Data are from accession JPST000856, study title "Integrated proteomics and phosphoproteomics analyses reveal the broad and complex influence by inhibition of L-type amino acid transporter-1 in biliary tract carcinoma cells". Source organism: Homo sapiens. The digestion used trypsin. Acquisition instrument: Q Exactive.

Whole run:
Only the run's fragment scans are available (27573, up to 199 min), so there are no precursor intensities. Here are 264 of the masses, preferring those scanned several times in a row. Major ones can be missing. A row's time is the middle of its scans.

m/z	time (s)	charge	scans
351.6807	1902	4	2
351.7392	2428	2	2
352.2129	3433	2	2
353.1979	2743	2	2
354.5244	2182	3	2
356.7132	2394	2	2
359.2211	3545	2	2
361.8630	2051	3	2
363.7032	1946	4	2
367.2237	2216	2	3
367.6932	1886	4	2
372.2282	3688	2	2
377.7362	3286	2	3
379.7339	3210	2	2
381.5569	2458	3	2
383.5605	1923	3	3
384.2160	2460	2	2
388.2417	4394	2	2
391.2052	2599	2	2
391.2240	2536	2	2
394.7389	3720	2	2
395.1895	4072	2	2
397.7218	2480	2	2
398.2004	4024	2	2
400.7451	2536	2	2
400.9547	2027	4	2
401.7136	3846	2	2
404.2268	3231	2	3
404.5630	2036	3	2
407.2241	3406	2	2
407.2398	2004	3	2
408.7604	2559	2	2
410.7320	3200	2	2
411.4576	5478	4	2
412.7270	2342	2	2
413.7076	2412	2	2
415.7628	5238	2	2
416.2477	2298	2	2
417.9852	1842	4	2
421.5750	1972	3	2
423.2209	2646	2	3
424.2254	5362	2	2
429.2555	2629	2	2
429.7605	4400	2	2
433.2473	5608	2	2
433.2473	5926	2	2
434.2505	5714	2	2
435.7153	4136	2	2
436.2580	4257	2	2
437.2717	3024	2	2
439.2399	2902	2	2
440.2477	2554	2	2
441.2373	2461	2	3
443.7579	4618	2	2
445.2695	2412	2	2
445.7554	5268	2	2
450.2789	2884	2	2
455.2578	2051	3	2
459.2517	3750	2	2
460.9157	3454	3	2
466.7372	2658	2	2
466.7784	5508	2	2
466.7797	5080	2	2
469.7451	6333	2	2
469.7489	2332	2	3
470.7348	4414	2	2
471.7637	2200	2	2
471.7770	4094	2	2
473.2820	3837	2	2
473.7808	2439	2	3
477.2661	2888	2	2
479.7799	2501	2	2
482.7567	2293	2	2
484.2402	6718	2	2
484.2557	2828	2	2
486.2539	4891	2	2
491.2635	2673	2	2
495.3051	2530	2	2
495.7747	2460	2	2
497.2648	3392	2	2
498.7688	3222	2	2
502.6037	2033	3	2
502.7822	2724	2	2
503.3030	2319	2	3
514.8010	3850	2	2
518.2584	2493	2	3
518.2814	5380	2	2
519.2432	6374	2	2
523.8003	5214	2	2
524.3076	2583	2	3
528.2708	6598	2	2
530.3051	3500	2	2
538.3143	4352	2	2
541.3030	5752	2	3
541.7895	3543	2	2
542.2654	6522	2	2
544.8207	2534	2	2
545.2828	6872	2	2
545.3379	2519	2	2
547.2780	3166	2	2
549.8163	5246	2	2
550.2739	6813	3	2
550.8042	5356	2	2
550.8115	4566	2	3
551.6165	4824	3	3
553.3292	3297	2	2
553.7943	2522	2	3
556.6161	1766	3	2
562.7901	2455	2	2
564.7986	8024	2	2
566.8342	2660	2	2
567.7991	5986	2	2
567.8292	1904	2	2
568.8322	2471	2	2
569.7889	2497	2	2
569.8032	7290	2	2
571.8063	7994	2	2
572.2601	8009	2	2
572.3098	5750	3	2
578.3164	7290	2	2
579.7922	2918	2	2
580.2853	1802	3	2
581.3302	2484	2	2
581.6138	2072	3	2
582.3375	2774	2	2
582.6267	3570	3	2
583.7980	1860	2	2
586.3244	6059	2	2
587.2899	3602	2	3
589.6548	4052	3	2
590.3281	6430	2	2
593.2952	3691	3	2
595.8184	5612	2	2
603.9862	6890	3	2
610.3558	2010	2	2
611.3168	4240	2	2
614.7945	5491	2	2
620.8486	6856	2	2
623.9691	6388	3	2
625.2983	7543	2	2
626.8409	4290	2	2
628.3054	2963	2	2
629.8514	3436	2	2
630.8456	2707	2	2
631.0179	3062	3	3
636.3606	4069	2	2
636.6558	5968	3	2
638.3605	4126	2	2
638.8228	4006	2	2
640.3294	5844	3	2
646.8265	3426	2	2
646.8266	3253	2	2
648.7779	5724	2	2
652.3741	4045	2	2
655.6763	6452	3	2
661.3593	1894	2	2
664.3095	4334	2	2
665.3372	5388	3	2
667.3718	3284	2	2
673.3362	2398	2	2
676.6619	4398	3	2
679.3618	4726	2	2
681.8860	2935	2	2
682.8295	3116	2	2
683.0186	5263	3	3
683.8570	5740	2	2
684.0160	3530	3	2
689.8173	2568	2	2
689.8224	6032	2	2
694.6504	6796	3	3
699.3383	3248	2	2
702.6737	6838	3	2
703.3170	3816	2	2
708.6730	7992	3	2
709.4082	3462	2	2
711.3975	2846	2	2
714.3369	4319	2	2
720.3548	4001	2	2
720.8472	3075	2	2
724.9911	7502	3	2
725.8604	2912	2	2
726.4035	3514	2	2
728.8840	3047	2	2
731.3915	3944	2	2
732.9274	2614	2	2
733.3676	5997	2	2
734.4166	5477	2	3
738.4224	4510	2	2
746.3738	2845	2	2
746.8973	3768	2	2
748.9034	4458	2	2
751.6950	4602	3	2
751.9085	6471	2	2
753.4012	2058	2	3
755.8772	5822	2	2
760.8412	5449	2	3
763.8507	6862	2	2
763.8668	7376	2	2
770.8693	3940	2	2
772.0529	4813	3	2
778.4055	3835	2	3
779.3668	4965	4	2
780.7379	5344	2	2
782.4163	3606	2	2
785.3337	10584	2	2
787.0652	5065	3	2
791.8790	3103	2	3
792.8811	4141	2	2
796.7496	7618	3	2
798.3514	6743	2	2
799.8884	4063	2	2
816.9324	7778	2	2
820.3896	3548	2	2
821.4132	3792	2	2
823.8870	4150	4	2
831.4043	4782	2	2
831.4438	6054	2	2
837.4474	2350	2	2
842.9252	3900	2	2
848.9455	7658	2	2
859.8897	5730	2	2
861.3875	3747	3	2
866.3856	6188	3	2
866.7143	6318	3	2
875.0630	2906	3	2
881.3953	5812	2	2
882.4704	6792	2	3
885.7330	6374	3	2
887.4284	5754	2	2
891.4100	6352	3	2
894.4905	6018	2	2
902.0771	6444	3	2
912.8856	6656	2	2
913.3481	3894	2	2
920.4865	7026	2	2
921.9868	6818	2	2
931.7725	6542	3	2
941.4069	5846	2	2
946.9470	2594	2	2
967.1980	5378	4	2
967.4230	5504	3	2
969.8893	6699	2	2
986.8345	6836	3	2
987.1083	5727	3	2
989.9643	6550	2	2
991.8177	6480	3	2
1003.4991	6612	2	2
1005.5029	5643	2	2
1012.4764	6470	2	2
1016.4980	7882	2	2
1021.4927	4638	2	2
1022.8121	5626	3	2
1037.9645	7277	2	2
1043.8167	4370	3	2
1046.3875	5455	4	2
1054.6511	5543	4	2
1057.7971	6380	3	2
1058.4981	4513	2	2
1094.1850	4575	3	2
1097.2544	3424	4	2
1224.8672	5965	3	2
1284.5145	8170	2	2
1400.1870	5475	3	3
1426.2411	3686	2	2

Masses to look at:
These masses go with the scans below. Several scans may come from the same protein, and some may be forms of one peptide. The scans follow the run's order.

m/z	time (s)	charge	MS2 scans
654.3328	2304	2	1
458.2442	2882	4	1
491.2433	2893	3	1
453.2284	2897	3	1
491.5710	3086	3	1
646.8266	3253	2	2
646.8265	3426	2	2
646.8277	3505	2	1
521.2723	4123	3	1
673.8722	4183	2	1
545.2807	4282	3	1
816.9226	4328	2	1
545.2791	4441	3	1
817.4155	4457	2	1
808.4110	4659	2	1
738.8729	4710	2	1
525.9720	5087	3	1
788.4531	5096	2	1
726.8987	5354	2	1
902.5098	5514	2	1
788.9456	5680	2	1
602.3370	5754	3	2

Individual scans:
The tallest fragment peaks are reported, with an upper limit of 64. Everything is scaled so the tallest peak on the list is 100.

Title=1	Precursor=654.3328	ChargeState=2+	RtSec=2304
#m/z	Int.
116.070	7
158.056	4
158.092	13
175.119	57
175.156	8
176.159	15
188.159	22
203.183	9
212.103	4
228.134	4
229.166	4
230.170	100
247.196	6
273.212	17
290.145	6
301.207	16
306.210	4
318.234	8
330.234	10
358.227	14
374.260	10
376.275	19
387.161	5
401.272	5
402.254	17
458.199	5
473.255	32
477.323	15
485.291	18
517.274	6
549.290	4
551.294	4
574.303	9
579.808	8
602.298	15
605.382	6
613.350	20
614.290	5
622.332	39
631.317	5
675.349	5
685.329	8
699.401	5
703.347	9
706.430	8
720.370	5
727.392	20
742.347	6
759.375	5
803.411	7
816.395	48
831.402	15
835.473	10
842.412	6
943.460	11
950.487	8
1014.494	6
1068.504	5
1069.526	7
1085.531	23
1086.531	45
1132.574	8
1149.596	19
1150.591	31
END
Best match: (+229.16)-ATM(+15.99)QNLNDR [99%]
Source protein: Keratin, type I cytoskeletal 17 (KRT17, Q04695) (or a close relative), a common contaminant
Peak identities: y1 (175.119), y2 (290.145), y4 (517.274), y5 (631.317), y6 (759.375), b1 (301.207), b2 (402.254), b3 (549.290), y1-17 (158.092), y3-17 (387.161), y5-17 (614.290), y6-17 (742.347), y7-64 (842.412), y8-64 (943.460), b3-64 (485.291), b4-64 (613.350), b5-64 (727.392), a1 (273.212), a2 (374.260), prec-64^2 (622.332), whole tag (230.170)
Probable second peptide in the scan: (+229.16)-QDETQTK(+229.16) [z=2] - y1 (376.275), b2 (473.255), y2 (477.323), b3 (602.298), y3 (605.382), b4 (703.347), y4 (706.430), b5 (831.402), y5 (835.473)

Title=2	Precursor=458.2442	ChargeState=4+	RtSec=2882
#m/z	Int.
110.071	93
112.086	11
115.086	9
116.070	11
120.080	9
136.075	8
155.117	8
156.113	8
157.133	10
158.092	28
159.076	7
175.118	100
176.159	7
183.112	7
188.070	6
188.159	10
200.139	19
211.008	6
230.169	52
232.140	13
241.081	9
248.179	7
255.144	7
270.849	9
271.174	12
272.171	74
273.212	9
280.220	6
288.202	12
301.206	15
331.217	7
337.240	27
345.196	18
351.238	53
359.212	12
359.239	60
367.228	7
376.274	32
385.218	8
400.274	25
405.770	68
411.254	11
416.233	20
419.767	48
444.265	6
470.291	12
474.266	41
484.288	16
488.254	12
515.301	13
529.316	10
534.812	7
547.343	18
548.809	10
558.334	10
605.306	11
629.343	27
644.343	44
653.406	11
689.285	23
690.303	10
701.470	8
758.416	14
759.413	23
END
Best match: (+229.16)-K(+229.16)NHEEEMN(+0.98)ALR [99%]
Source protein: Keratin, type I cytoskeletal 17 (KRT17, Q04695) (or a close relative), a common contaminant
Peak identities: y1 (175.118), y2 (288.202), y3 (359.239), y4 (474.266), y5 (605.306), b2 (701.470), b2^2 (351.238), b3^2 (419.767), b4^2 (484.288), b5^2 (548.809), y1-17 (158.092), y2-17 (271.174), b3-17^2 (411.254), immonium H (110.071), immonium R-17 (112.086), whole tag (230.169)

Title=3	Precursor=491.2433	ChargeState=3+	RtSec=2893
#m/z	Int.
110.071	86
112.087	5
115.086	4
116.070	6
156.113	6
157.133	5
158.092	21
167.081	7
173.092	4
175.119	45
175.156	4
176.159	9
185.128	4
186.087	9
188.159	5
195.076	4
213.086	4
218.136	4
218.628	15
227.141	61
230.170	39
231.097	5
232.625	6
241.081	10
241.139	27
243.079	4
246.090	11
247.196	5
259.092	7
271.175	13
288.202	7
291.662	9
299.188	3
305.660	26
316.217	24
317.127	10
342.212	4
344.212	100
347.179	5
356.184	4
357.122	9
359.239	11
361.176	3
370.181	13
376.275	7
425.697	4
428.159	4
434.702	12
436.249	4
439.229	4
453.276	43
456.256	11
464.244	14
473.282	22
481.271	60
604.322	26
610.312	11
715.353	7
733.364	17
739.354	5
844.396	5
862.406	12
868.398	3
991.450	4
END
Relative to scan 2, this peptide measures about 358.24 Da lighter. Shared peaks include that scan's y1, y2 and y3.
Best match: (+229.16)-NHEEEMNALR [99%]
Source protein: Keratin, type I cytoskeletal 17 (KRT17, Q04695) (or a close relative), a common contaminant
Peak identities: y1 (175.119), y2 (288.202), y3 (359.239), y4 (473.282), y5 (604.322), y6 (733.364), y7 (862.406), y8 (991.450), b1 (344.212), b2 (481.271), b2^2 (241.139), b3 (610.312), b3^2 (305.660), b4 (739.354), b4^2 (370.181), b5 (868.398), b5^2 (434.702), y1-17 (158.092), y2-17 (271.175), y3-17 (342.212), y4-17 (456.256), y6-18 (715.353), y7-18 (844.396), b2-17 (464.244), b2-17^2 (232.625), b4-18^2 (361.176), b5-18^2 (425.697), a1 (316.217), a2 (453.276), int. AL-28 (157.133), int. AL (185.128), int. NA (186.087), int. EE-28 (231.097), int. EE-18 (241.081), int. MN (246.090), int. EE (259.092), int. MNA (317.127), immonium H (110.071), immonium R-17 (112.087), whole tag (230.170)

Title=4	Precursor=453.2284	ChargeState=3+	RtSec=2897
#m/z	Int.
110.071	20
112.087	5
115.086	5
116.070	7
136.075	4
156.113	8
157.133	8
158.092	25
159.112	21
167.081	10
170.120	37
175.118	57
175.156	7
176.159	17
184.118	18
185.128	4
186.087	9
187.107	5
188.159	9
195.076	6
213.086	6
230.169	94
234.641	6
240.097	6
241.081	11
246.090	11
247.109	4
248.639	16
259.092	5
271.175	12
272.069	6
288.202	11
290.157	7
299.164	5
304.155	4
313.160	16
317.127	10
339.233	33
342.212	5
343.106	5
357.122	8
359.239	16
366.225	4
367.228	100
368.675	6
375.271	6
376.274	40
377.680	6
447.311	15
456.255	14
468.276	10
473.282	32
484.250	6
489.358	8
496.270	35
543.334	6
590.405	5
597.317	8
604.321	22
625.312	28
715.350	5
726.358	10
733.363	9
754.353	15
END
Against scan 3, the neutral mass is about 114.04 Da lighter. Recurring here: that scan's y1, y2, y3, y4, y5 and y6. Shifted by that mass, divided by the ion's charge: scan 3's b2 to 367.228 (b1 here), b2^2 to 184.118 (b1^2 here), b3 to 496.270 (b2 here), b3^2 to 248.639 (b2^2 here), b4 to 625.312 (b3 here).
Best match: (+229.16)-HEEEMNALR [99%]
Source protein: Keratin, type I cytoskeletal 17 (KRT17, Q04695) (or a close relative), a common contaminant
Peak identities: y1 (175.118), y2 (288.202), y3 (359.239), y4 (473.282), y5 (604.321), y6 (733.363), b1 (367.228), b1^2 (184.118), b2 (496.270), b2^2 (248.639), b3 (625.312), b3^2 (313.160), b4 (754.353), b4^2 (377.680), y1-17 (158.092), y2-17 (271.175), y3-17 (342.212), y4-17 (456.255), y6-18 (715.350), b3-18^2 (304.155), b4-18^2 (368.675), a1 (339.233), a2 (468.276), a3 (597.317), a4 (726.358), int. AL-28 (157.133), int. AL (185.128), int. NA (186.087), int. EE-18 (241.081), int. MN (246.090), int. EE (259.092), int. MNA (317.127), immonium H (110.071), immonium R-17 (112.087), whole tag (230.169)

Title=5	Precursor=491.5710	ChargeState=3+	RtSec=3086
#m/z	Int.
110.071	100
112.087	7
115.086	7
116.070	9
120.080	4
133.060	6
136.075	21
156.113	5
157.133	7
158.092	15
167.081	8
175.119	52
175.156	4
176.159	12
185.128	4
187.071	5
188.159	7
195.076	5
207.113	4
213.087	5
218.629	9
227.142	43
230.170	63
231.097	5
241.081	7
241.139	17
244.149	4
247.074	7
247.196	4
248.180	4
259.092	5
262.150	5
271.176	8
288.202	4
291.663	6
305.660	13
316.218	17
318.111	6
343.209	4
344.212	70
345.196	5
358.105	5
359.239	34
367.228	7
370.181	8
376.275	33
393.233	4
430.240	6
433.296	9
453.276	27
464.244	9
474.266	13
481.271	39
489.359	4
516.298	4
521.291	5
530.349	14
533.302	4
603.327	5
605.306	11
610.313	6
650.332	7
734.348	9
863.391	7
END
Compared with scan 3, this peptide measures about 0.98 Da heavier. Recurring here: scan 3's b2, b2^2, b3, b3^2, b4^2, y1, y2 and y3. Shifted by that mass: that scan's y4 to 474.266, y5 to 605.306, y6 to 734.348, y7 to 863.391.
Best match: (+229.16)-NHEEEMN(+0.98)ALR [99%]
Source protein: Keratin, type I cytoskeletal 17 (KRT17, Q04695) (or a close relative), a common contaminant
Peak identities: y1 (175.119), y2 (288.202), y3 (359.239), y4 (474.266), y5 (605.306), y6 (734.348), y7 (863.391), b1 (344.212), b2 (481.271), b2^2 (241.139), b3 (610.313), b3^2 (305.660), b4^2 (370.181), y1-17 (158.092), y2-17 (271.176), b2-17 (464.244), a1 (316.218), a2 (453.276), int. AL-28 (157.133), int. AL (185.128), int. N(+0.98)A (187.071), int. EE-28 (231.097), int. EE-18 (241.081), int. MN(+0.98) (247.074), int. EE (259.092), int. MN(+0.98)A (318.111), immonium H (110.071), immonium R-17 (112.087), whole tag (230.170)

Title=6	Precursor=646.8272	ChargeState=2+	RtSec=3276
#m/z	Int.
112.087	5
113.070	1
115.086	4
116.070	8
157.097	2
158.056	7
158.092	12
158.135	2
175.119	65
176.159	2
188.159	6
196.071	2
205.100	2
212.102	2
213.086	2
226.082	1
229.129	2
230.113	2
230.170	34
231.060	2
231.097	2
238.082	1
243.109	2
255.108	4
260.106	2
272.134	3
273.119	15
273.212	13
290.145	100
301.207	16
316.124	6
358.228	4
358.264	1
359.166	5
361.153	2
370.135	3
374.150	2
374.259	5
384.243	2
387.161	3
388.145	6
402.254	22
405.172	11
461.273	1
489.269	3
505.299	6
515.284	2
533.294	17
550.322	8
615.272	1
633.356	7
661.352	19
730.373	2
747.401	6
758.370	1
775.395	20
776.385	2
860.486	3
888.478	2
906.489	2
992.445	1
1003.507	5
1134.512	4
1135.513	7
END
Relative to scan 1, the neutral mass is about 15.01 Da lighter. Shared peaks include that scan's b1, b2, y1 and y2.
Best match: (+229.16)-ATMQNLN(+0.98)DR [99%]
Source protein: Keratin, type I cytoskeletal 17 (KRT17, Q04695) (or a close relative), a common contaminant
Peak identities: y1 (175.119), y2 (290.145), y3 (405.172), y8 (992.445), b1 (301.207), b2 (402.254), b3 (533.294), b4 (661.352), b5 (775.395), b6 (888.478), b7 (1003.507), y1-17 (158.092), y2-18 (272.134), y2-17 (273.119), y3-18 (387.161), y3-17 (388.145), y5-17 (615.272), b2-18 (384.243), b3-18 (515.284), b5-17 (758.370), a1 (273.212), a2 (374.259), a3 (505.299), a4 (633.356), a5 (747.401), a6 (860.486), int. N(+0.98)D (231.060), int. QN (243.109), int. MQ (260.106), int. TMQ (361.153), int. MQN (374.150), immonium R-17 (112.087), whole tag (230.170)

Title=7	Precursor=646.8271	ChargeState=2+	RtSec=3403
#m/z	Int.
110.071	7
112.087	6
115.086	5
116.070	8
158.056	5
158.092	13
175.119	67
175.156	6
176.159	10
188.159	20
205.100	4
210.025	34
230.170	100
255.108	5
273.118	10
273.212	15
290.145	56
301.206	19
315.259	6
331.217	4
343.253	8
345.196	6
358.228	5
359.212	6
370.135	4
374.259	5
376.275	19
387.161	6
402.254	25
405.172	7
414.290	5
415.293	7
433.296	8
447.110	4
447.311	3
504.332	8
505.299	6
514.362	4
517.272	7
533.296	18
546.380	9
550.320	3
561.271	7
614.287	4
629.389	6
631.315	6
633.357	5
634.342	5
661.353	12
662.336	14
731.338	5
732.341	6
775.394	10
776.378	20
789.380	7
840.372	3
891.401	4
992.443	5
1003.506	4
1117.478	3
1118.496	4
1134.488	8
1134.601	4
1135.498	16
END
Same precursor as scan 6, but 2 min later. A modification may sit on another residue here, which would move the fragments between the two sites. Shared peaks include scan 6's b1, b2, b3, b7, y1, y2 and y8.
Best match: (+229.16)-ATMQ(+0.98)NLNDR [90%]
Source protein: Keratin, type I cytoskeletal 17 (KRT17, Q04695) (or a close relative), a common contaminant
Peak identities: y1 (175.119), y2 (290.145), y4 (517.272), y5 (631.315), y7 (891.401), y8 (992.443), b1 (301.206), b2 (402.254), b3 (533.296), b4 (662.336), b5 (776.378), b7 (1003.506), y1-17 (158.092), y2-17 (273.118), y3-17 (387.161), y5-17 (614.287), a1 (273.212), a2 (374.259), a3 (505.299), a4 (634.342), immonium R-17 (112.087), whole tag (230.170)

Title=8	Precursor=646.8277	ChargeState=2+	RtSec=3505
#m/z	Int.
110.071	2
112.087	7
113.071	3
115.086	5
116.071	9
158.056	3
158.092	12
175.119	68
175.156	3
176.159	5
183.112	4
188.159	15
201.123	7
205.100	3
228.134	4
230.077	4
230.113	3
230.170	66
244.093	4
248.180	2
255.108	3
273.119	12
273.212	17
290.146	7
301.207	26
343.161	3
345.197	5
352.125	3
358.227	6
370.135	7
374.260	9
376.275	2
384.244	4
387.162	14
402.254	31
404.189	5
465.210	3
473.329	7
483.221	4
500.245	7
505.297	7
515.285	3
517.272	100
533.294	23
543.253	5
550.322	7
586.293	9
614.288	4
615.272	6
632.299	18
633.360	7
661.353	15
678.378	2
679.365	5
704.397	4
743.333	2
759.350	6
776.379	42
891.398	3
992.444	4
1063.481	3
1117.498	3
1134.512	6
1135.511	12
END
The same precursor as scan 6, but 4 min later. A modification may sit on another residue here, which would move the fragments between the two sites. Recurring here: scan 6's b1, b2, b3, b4, y1, y2 and y8.
Best match: (+229.16)-ATMQN(+0.98)LNDR [99%]
Source protein: Keratin, type I cytoskeletal 17 (KRT17, Q04695) (or a close relative), a common contaminant
Peak identities: y1 (175.119), y2 (290.146), y3 (404.189), y4 (517.272), y5 (632.299), y7 (891.398), y8 (992.444), b1 (301.207), b2 (402.254), b3 (533.294), b4 (661.353), b5 (776.379), y1-17 (158.092), y2-17 (273.119), y3-17 (387.162), y4-17 (500.245), y5-18 (614.288), y5-17 (615.272), y6-17 (743.333), b2-18 (384.244), b3-18 (515.285), b5-17 (759.350), a1 (273.212), a2 (374.260), a3 (505.297), a4 (633.360), int. LN (228.134), int. ND (230.077), int. QN(+0.98) (244.093), int. N(+0.98)LN (343.161), immonium R-17 (112.087), whole tag (230.170)

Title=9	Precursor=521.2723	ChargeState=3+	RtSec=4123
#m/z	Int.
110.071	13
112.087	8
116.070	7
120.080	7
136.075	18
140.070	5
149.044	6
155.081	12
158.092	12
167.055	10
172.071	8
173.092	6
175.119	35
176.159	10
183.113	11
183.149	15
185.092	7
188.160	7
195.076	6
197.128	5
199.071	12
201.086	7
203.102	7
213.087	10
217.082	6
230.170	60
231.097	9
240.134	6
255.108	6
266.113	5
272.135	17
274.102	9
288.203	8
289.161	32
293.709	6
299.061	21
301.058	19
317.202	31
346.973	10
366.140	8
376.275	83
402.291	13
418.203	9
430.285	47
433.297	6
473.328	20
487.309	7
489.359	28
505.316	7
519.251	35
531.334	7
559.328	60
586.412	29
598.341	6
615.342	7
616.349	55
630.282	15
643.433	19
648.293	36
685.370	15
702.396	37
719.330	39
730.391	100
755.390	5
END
Best match: (+229.16)-SLEGNLAETENR [99%]
Source protein: Keratin, type I cytoskeletal 17 (KRT17, Q04695) (or a close relative), a common contaminant
Peak identities: y1 (175.119), y2 (289.161), y3 (418.203), y4 (519.251), y5 (648.293), y6 (719.330), b1 (317.202), b2 (430.285), b3 (559.328), b4 (616.349), b5 (730.391), y1-17 (158.092), y2-17 (272.135), y5-18 (630.282), b4-18 (598.341), a2 (402.291), a3 (531.334), a5 (702.396), int. GN (172.071), int. AE-28 (173.092), int. AE (201.086), int. ET-28 (203.102), int. ET-18 (213.087), int. ET (231.097), immonium R-17 (112.087), whole tag (230.170)

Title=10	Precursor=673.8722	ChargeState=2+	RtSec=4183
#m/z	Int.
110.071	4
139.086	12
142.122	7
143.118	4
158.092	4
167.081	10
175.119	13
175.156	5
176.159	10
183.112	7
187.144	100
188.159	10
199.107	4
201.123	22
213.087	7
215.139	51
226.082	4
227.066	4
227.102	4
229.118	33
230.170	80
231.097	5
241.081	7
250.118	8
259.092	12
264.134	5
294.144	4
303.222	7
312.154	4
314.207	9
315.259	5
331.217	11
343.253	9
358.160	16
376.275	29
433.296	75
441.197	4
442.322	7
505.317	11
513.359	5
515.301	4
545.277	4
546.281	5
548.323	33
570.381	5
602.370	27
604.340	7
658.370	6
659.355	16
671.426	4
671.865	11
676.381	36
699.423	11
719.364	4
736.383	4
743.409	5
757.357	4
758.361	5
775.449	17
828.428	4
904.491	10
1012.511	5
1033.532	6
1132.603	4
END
Best match: TIVEEVQDGK(+229.16) [99%]
Source protein: Keratin, type I cytoskeletal 17 (KRT17, Q04695) (or a close relative), a common contaminant
Peak identities: y1 (376.275), y2 (433.296), y3 (548.323), y4 (676.381), y5 (775.449), y6 (904.491), y7 (1033.532), y8 (1132.603), b2 (215.139), b3 (314.207), y4-18 (658.370), y4-17 (659.355), a2 (187.144), int. VE-28 (201.123), int. VE (229.118), int. EE-28 (231.097), int. EE-18 (241.081), int. EE (259.092), int. VEE (358.160), whole tag (230.170)

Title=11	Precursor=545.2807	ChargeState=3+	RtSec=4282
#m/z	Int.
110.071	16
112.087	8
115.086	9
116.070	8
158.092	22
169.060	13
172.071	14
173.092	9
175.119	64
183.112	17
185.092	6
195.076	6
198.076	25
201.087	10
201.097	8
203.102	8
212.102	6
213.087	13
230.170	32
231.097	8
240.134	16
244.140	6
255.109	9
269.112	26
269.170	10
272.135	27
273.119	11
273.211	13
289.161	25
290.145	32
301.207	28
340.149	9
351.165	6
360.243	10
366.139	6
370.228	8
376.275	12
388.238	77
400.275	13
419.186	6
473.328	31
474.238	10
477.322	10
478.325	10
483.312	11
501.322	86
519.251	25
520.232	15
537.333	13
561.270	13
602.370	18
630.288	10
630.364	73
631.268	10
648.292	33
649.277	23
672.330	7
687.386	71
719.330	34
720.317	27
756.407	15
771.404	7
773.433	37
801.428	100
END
Best match: (+229.16)-ASLEGNLAETEN(+0.98)R [95%]
Source protein: Keratin, type I cytoskeletal 17 (KRT17, Q04695) (or a close relative), a common contaminant
Peak identities: y1 (175.119), y2 (290.145), y3 (419.186), y4 (520.232), y5 (649.277), y6 (720.317), b1 (301.207), b2 (388.238), b3 (501.322), b4 (630.364), b5 (687.386), b6 (801.428), y1-17 (158.092), y2-18 (272.135), y2-17 (273.119), y5-18 (631.268), b2-18 (370.228), b3-18 (483.312), a1 (273.211), a2 (360.243), a3 (473.328), a4 (602.370), a6 (773.433), int. GN (172.071), int. AE-28 (173.092), int. AE (201.087), int. ET-28 (203.102), int. ET-18 (213.087), int. ET (231.097), immonium R-17 (112.087), whole tag (230.170)

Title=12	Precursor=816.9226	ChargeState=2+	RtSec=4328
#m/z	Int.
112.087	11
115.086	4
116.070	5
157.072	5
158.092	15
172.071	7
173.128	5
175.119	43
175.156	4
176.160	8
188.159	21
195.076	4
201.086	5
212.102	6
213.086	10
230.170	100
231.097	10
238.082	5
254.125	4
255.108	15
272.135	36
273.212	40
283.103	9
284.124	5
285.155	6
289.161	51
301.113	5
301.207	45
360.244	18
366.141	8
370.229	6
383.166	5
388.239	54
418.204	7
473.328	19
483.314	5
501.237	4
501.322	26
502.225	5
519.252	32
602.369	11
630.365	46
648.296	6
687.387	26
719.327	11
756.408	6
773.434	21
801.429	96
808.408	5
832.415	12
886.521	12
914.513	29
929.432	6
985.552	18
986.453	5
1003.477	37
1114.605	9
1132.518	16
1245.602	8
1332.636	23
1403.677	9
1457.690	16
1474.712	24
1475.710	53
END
Compared with scan 11, the neutral mass is about 0.99 Da lighter. The peaks in common include scan 11's b1, b2, b3, b4, b5, b6 and y1. Moved by the same mass: scan 11's y2 to 289.161, y3 to 418.204, y4 to 519.252, y5 to 648.296, y6 to 719.327.
Best match: (+229.16)-ASLEGNLAETENR [99%]
Source protein: Keratin, type I cytoskeletal 17 (KRT17, Q04695) (or a close relative), a common contaminant
Peak identities: y1 (175.119), y2 (289.161), y3 (418.204), y4 (519.252), y5 (648.296), y6 (719.327), y7 (832.415), y9 (1003.477), y10 (1132.518), y11 (1245.602), y12 (1332.636), b1 (301.207), b2 (388.239), b3 (501.322), b4 (630.365), b5 (687.387), b6 (801.429), b7 (914.513), b8 (985.552), y1-17 (158.092), y2-17 (272.135), y4-18 (501.237), y4-17 (502.225), y8-17 (929.432), y9-17 (986.453), b2-18 (370.229), b3-18 (483.314), a1 (273.212), a2 (360.244), a3 (473.328), a4 (602.369), a6 (773.434), a7 (886.521), prec-17^2 (808.408), int. GN (172.071), int. AE (201.086), int. ET-18 (213.086), int. ET (231.097), int. EGN-18 (283.103), int. GNL (285.155), int. EGN (301.113), immonium R-17 (112.087), whole tag (230.170)

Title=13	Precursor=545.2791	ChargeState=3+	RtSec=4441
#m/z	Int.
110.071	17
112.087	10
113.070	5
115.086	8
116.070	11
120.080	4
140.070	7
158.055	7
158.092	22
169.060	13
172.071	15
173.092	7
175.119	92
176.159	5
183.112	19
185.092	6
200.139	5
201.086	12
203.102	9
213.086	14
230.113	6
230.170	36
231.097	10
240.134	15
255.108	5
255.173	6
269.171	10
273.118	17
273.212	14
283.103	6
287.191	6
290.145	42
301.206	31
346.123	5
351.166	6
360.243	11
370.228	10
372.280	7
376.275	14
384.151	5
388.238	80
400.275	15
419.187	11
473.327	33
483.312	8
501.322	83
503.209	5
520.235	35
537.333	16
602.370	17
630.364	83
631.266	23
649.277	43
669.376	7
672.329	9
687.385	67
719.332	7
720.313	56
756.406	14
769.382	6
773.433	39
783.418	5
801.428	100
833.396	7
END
The same precursor as scan 11, but 3 min later. Shared peaks include scan 11's b5, b6, y1, y2, y3, y4, y5 and y6.
Best match: (+229.16)-ASLEGNLAETEN(+0.98)R [99%]
Source protein: Keratin, type I cytoskeletal 17 (KRT17, Q04695) (or a close relative), a common contaminant
Peak identities: y1 (175.119), y2 (290.145), y3 (419.187), y4 (520.235), y5 (649.277), y6 (720.313), y7 (833.396), b1 (301.206), b2 (388.238), b3 (501.322), b4 (630.364), b5 (687.385), b6 (801.428), y1-17 (158.092), y2-17 (273.118), y4-17 (503.209), y5-18 (631.266), b2-18 (370.228), b3-18 (483.312), b5-18 (669.376), b6-18 (783.418), a1 (273.212), a2 (360.243), a3 (473.327), a4 (602.370), a6 (773.433), int. GN (172.071), int. AE-28 (173.092), int. AE (201.086), int. ET-28 (203.102), int. ET-18 (213.086), int. ET (231.097), int. TEN(+0.98) (346.123), immonium R-17 (112.087), whole tag (230.170)

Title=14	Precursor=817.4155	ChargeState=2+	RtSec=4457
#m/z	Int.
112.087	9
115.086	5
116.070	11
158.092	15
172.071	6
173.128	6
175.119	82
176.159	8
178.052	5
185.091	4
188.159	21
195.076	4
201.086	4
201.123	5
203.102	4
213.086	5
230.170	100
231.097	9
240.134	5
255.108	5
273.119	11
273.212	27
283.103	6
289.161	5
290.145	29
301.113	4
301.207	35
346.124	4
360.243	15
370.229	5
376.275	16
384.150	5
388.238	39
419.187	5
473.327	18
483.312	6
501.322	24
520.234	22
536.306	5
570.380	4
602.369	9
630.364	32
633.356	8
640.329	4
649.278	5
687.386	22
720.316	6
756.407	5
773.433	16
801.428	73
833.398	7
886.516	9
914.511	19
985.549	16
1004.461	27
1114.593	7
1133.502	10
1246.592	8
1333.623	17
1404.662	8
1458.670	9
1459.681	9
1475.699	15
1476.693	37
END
The same neutral mass as scan 13, at another charge and at about the same time. Shared peaks include scan 13's b6, y1, y2, y3, y4, y5, y6 and y7.
Best match: (+229.16)-ASLEGNLAETEN(+0.98)R [99%]
Source protein: Keratin, type I cytoskeletal 17 (KRT17, Q04695) (or a close relative), a common contaminant
Peak identities: y1 (175.119), y2 (290.145), y3 (419.187), y4 (520.234), y5 (649.278), y6 (720.316), y7 (833.398), y9 (1004.461), y10 (1133.502), y11 (1246.592), y12 (1333.623), b1 (301.207), b2 (388.238), b3 (501.322), b4 (630.364), b5 (687.386), b6 (801.428), b7 (914.511), b8 (985.549), b9 (1114.593), y1-17 (158.092), y2-17 (273.119), b2-18 (370.229), b3-18 (483.312), a1 (273.212), a2 (360.243), a3 (473.327), a4 (602.369), a6 (773.433), a7 (886.516), int. GN (172.071), int. SL-28 (173.128), int. AE (201.086), int. SL (201.123), int. ET-28 (203.102), int. ET-18 (213.086), int. ET (231.097), int. EGN-18 (283.103), int. EGN (301.113), int. TEN(+0.98) (346.124), immonium R-17 (112.087), whole tag (230.170)

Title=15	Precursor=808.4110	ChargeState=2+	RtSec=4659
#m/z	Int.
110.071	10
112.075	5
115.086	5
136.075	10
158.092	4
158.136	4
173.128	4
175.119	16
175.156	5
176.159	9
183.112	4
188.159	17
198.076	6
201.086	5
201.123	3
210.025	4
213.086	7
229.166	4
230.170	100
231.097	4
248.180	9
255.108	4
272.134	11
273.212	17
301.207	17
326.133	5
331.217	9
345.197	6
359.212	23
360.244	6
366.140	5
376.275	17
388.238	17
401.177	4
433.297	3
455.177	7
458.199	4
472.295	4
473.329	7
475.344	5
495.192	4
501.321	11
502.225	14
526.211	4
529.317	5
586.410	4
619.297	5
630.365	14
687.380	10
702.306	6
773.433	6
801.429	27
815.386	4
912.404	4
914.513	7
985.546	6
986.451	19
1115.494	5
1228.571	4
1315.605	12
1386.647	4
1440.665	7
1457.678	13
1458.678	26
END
Relative to scan 12, the neutral mass is about 17.02 Da lighter. Shared peaks include that scan's b2, b3, b4, b5, b6, b7, b8 and y1. Moved by the same mass: scan 12's y2 to 272.134, y3 to 401.177, y4 to 502.225, y6 to 702.306, y7 to 815.386.
Best match: (+229.16)-ASLEGNLAETEN(-17.03)R [75%]
Source protein: Keratin, type I cytoskeletal 17 (KRT17, Q04695) (or a close relative), a common contaminant, if the peptide is right
Peak identities: y1 (175.119), y2 (272.134), y3 (401.177), y4 (502.225), y6 (702.306), y7 (815.386), y9 (986.451), y10 (1115.494), y11 (1228.571), y12 (1315.605), b1 (301.207), b2 (388.238), b3 (501.321), b4 (630.365), b5 (687.380), b6 (801.429), b7 (914.513), b8 (985.546), y1-17 (158.092), y2-17 (255.108), y8-17 (912.404), a1 (273.212), a2 (360.244), a3 (473.329), a6 (773.433), whole tag (230.170)

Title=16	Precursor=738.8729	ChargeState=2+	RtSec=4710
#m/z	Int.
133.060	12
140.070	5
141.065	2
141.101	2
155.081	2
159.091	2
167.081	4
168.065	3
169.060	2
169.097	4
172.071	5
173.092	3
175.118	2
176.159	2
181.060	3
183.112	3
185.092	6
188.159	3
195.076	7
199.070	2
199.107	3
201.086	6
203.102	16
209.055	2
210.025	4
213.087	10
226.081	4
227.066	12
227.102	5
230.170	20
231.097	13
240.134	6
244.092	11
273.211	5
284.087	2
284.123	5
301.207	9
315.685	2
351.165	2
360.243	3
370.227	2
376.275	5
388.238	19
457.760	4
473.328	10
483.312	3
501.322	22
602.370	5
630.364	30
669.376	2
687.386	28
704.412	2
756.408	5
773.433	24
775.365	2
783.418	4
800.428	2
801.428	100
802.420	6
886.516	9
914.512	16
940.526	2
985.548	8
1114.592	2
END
Compared with scan 12, this peptide measures about 156.10 Da lighter. The peaks in common include that scan's b1, b2, b3, b4, b5, b6, b7 and b8. Shifted by that mass: that scan's y2 to 133.060 (y1 here).
Best match: (+229.16)-ASLEGNLAETEN [99%]
Source protein: Keratin, type I cytoskeletal 17 (KRT17, Q04695) (or a close relative), a common contaminant
Peak identities: y1 (133.060), b1 (301.207), b2 (388.238), b3 (501.322), b4 (630.364), b5 (687.386), b6 (801.428), b7 (914.512), b8 (985.548), b9 (1114.592), y2-18 (244.092), b2-18 (370.227), b3-18 (483.312), b5-18 (669.376), b6-18 (783.418), a1 (273.211), a2 (360.243), a3 (473.328), a4 (602.370), a6 (773.433), a7 (886.516), int. GN (172.071), int. AE-28 (173.092), int. AE (201.086), int. ET-28 (203.102), int. ET-18 (213.087), int. ET (231.097), whole tag (230.170)

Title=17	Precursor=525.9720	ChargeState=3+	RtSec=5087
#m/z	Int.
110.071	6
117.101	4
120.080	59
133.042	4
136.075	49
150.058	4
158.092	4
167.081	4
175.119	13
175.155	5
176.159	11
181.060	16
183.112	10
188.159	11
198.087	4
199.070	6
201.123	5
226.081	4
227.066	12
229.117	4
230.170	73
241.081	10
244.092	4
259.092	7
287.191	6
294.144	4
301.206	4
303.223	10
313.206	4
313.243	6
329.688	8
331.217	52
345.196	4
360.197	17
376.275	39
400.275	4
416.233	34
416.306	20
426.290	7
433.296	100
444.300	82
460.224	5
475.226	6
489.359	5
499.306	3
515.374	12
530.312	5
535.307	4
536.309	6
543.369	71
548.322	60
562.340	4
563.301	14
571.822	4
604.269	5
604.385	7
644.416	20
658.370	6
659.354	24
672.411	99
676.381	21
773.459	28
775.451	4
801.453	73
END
Relative to scan 10, the neutral mass is about 229.16 Da heavier. The peaks in common include that scan's y1, y2, y3, y4 and y5. Moved by the same mass: that scan's b2 to 444.300, b3 to 543.369.
Best match: (+229.16)-TIVEEVQDGK(+229.16) [99%]
Source protein: Keratin, type I cytoskeletal 17 (KRT17, Q04695) (or a close relative), a common contaminant
Peak identities: y1 (376.275), y2 (433.296), y3 (548.322), y4 (676.381), y5 (775.451), b1 (331.217), b2 (444.300), b3 (543.369), b4 (672.411), b5 (801.453), y3-18 (530.312), y4-18 (658.370), y4-17 (659.354), y4-18^2 (329.688), b2-18 (426.290), a1 (303.223), a2 (416.306), a3 (515.374), a4 (644.416), a5 (773.459), int. VE-28 (201.123), int. VE (229.117), int. EE-18 (241.081), int. QD (244.092), int. EE (259.092), whole tag (230.170)

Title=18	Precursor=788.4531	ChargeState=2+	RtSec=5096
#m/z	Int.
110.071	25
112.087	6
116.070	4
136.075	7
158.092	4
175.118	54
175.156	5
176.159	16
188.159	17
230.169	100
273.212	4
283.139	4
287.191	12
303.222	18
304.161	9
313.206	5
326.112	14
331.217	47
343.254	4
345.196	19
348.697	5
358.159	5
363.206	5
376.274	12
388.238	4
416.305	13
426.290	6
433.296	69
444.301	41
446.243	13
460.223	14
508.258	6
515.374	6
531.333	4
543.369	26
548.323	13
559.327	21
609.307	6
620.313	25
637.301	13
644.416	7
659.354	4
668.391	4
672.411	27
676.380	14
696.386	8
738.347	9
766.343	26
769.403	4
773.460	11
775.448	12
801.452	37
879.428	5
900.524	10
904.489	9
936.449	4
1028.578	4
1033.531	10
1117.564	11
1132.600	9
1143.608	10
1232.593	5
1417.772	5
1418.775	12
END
Same neutral mass as scan 17, at another charge and at about the same time. Recurring here: that scan's b3, b4, b5, y1, y2, y3, y4 and y5.
Best match: (+229.16)-TIVEEVQDGK(+229.16) [99%]
Source protein: Keratin, type I cytoskeletal 17 (KRT17, Q04695) (or a close relative), a common contaminant
Peak identities: y1 (376.274), y2 (433.296), y3 (548.323), y4 (676.380), y5 (775.448), y6 (904.489), y7 (1033.531), y8 (1132.600), b1 (331.217), b2 (444.301), b3 (543.369), b4 (672.411), b5 (801.452), b6 (900.524), b7 (1028.578), b8 (1143.608), y4-17 (659.354), b2-18 (426.290), a1 (303.222), a2 (416.305), a3 (515.374), a4 (644.416), a5 (773.460), int. VEE (358.159), whole tag (230.169)

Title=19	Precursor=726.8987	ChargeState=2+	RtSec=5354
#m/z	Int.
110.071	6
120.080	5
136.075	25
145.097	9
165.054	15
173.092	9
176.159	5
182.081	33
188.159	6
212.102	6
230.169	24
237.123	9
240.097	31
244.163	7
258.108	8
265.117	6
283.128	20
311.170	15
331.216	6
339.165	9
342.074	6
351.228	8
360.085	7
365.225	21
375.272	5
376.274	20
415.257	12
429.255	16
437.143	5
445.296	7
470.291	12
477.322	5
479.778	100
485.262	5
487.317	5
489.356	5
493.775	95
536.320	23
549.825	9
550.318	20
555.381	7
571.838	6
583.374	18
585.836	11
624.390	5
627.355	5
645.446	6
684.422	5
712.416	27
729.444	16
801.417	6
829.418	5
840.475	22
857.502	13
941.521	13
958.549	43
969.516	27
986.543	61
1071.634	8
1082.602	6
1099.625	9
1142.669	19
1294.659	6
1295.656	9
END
Best match: (+229.16)-TRLEQEIATY [99%]
Source protein: Keratin, type I cytoskeletal 17 (KRT17, Q04695) (or a close relative), a common contaminant
Peak identities: y1 (182.081), y2 (283.128), b1 (331.216), b2 (487.317), b4 (729.444), b5 (857.502), b5^2 (429.255), b6 (986.543), b6^2 (493.775), b7 (1099.625), b7^2 (550.318), b8^2 (585.836), y2-18 (265.117), b2-17 (470.291), b3-17 (583.374), b4-17 (712.416), b5-17 (840.475), b6-17 (969.516), b6-17^2 (485.262), b7-17 (1082.602), b9-18^2 (627.355), a6 (958.549), a7 (1071.634), int. AT-28 (145.097), int. AT (173.092), int. EQ-18 (240.097), int. EQ (258.108), immonium Y (136.075), whole tag (230.169)

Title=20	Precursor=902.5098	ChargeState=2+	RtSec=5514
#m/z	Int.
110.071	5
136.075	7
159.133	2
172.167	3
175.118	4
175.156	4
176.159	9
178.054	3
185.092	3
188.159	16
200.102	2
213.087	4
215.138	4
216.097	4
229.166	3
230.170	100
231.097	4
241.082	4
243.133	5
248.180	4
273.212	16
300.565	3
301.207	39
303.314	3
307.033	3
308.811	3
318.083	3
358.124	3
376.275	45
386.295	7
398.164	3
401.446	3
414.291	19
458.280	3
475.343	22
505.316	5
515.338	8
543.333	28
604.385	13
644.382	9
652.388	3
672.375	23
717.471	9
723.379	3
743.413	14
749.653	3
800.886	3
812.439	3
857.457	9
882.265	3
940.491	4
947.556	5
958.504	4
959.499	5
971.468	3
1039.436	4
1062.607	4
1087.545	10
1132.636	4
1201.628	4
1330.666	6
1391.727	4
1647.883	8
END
Best match: (+229.16)-ALEEANTELEVK(+229.16) [99%]
Source protein: Keratin, type I cytoskeletal 17 (KRT17, Q04695) (or a close relative), a common contaminant
Peak identities: y1 (376.275), y2 (475.343), y3 (604.385), y4 (717.471), y6 (947.556), y8 (1132.636), b1 (301.207), b2 (414.291), b3 (543.333), b4 (672.375), b5 (743.413), b6 (857.457), b7 (958.504), b8 (1087.545), b7-18 (940.491), a1 (273.212), a2 (386.295), a3 (515.338), a4 (644.382), int. TE-18 (213.087), int. LE-28 (215.138), int. NT (216.097), int. TE (231.097), int. LE (243.133), whole tag (230.170), b7+i (959.499)

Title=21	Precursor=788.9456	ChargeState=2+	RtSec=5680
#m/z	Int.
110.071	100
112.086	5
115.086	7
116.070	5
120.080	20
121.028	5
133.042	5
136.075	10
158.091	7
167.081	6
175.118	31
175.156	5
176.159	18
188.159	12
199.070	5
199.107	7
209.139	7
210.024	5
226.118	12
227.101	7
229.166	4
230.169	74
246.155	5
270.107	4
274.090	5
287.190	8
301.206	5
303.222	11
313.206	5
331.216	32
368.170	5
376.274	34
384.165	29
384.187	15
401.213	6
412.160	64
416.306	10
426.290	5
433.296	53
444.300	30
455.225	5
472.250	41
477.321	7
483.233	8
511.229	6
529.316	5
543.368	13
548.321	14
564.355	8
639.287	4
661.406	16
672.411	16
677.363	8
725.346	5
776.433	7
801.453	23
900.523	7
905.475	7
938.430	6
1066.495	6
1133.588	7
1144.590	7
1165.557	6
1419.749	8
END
Against scan 17, the neutral mass is about 0.98 Da heavier. Shared peaks include scan 17's b1, b2, b3, b4, b5, y1, y2 and y3. Moved by the same mass: that scan's y4 to 677.363, y5 to 776.433.
Best match: (+229.16)-TIVEEVQ(+0.98)DGK(+229.16) [99%]
Source protein: Keratin, type I cytoskeletal 17 (KRT17, Q04695) (or a close relative), a common contaminant
Peak identities: y1 (376.274), y2 (433.296), y3 (548.321), y4 (677.363), y5 (776.433), y6 (905.475), y8 (1133.588), b1 (331.216), b2 (444.300), b3 (543.368), b4 (672.411), b5 (801.453), b6 (900.523), b8 (1144.590), b2-18 (426.290), a1 (303.222), a2 (416.306), whole tag (230.169)

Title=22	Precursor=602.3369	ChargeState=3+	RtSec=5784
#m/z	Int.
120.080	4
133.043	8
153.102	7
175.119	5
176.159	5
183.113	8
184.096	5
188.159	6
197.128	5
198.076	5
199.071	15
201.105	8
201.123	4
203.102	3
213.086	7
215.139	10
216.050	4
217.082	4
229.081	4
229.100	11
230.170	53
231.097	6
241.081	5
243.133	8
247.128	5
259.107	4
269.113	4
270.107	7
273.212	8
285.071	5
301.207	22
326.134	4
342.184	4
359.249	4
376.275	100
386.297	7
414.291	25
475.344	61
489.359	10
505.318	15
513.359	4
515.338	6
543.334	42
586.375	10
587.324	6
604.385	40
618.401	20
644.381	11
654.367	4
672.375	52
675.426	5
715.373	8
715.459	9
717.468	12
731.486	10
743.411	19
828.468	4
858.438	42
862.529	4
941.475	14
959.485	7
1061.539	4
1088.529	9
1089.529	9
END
Against scan 20, this peptide measures about 0.98 Da heavier. Recurring here: that scan's b2, b3, b4, b5, y1, y2, y3 and y4. Shifted by that mass: that scan's b6 to 858.438, b7 to 959.485, b8 to 1088.529.
Best match: (+229.16)-ALEEAN(+0.98)TELEVK(+229.16) [99%]
Source protein: Keratin, type I cytoskeletal 17 (KRT17, Q04695) (or a close relative), a common contaminant
Peak identities: y1 (376.275), y2 (475.344), y3 (604.385), y4 (717.468), b1 (301.207), b2 (414.291), b3 (543.334), b4 (672.375), b5 (743.411), b6 (858.438), b7 (959.485), b8 (1088.529), y1-17 (359.249), y3-18 (586.375), b4-18 (654.367), b7-18 (941.475), a1 (273.212), a2 (386.297), a3 (515.338), a4 (644.381), int. N(+0.98)T-18 (199.071), int. TE-28 (203.102), int. TE-18 (213.086), int. LE-28 (215.139), int. N(+0.98)T (217.082), int. TE (231.097), int. LE (243.133), whole tag (230.170), b8+i (1089.529)

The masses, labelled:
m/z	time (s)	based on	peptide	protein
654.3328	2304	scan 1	(+229.16)-ATM(+15.99)QNLNDR	KRT17 (or a close relative), a contaminant
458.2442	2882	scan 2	(+229.16)-K(+229.16)NHEEEMN(+0.98)ALR	KRT17 (or a close relative), a contaminant
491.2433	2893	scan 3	(+229.16)-NHEEEMNALR	KRT17 (or a close relative), a contaminant
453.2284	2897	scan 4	(+229.16)-HEEEMNALR	KRT17 (or a close relative), a contaminant
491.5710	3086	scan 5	(+229.16)-NHEEEMN(+0.98)ALR	KRT17 (or a close relative), a contaminant
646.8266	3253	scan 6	(+229.16)-ATMQNLN(+0.98)DR	KRT17 (or a close relative), a contaminant
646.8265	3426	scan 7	(+229.16)-ATMQ(+0.98)NLNDR	KRT17 (or a close relative), a contaminant
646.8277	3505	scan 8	(+229.16)-ATMQN(+0.98)LNDR	KRT17 (or a close relative), a contaminant
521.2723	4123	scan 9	(+229.16)-SLEGNLAETENR	KRT17 (or a close relative), a contaminant
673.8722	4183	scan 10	TIVEEVQDGK(+229.16)	KRT17 (or a close relative), a contaminant
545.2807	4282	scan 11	(+229.16)-ASLEGNLAETEN(+0.98)R	KRT17 (or a close relative), a contaminant
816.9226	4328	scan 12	(+229.16)-ASLEGNLAETENR	KRT17 (or a close relative), a contaminant
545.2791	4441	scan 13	(+229.16)-ASLEGNLAETEN(+0.98)R	KRT17 (or a close relative), a contaminant
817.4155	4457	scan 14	(+229.16)-ASLEGNLAETEN(+0.98)R	KRT17 (or a close relative), a contaminant
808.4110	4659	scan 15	(+229.16)-ASLEGNLAETEN(-17.03)R (uncertain)	KRT17 (or a close relative), a contaminant, if the peptide is right
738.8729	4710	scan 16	(+229.16)-ASLEGNLAETEN	KRT17 (or a close relative), a contaminant
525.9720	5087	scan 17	(+229.16)-TIVEEVQDGK(+229.16)	KRT17 (or a close relative), a contaminant
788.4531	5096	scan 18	(+229.16)-TIVEEVQDGK(+229.16)	KRT17 (or a close relative), a contaminant
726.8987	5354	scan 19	(+229.16)-TRLEQEIATY	KRT17 (or a close relative), a contaminant
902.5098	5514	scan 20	(+229.16)-ALEEANTELEVK(+229.16)	KRT17 (or a close relative), a contaminant
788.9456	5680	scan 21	(+229.16)-TIVEEVQ(+0.98)DGK(+229.16)	KRT17 (or a close relative), a contaminant
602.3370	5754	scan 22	(+229.16)-ALEEAN(+0.98)TELEVK(+229.16)	KRT17 (or a close relative), a contaminant

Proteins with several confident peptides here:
- Scans 1, 2, 3, 4, 5, 6, 7, 8, 9, 10, 11, 12, 13, 14, 16, 17, 18, 19, 20, 21 and 22: 10 peptides of Keratin, type I cytoskeletal 17 (KRT17, Q04695), a common contaminant. These scans cover residues 86-94, 104-115, 220-230, 322-334, 375-384 and 410-419 of its 432 residues. 5 of the peptides could also come from a close relative. Scan 15 may belong here too.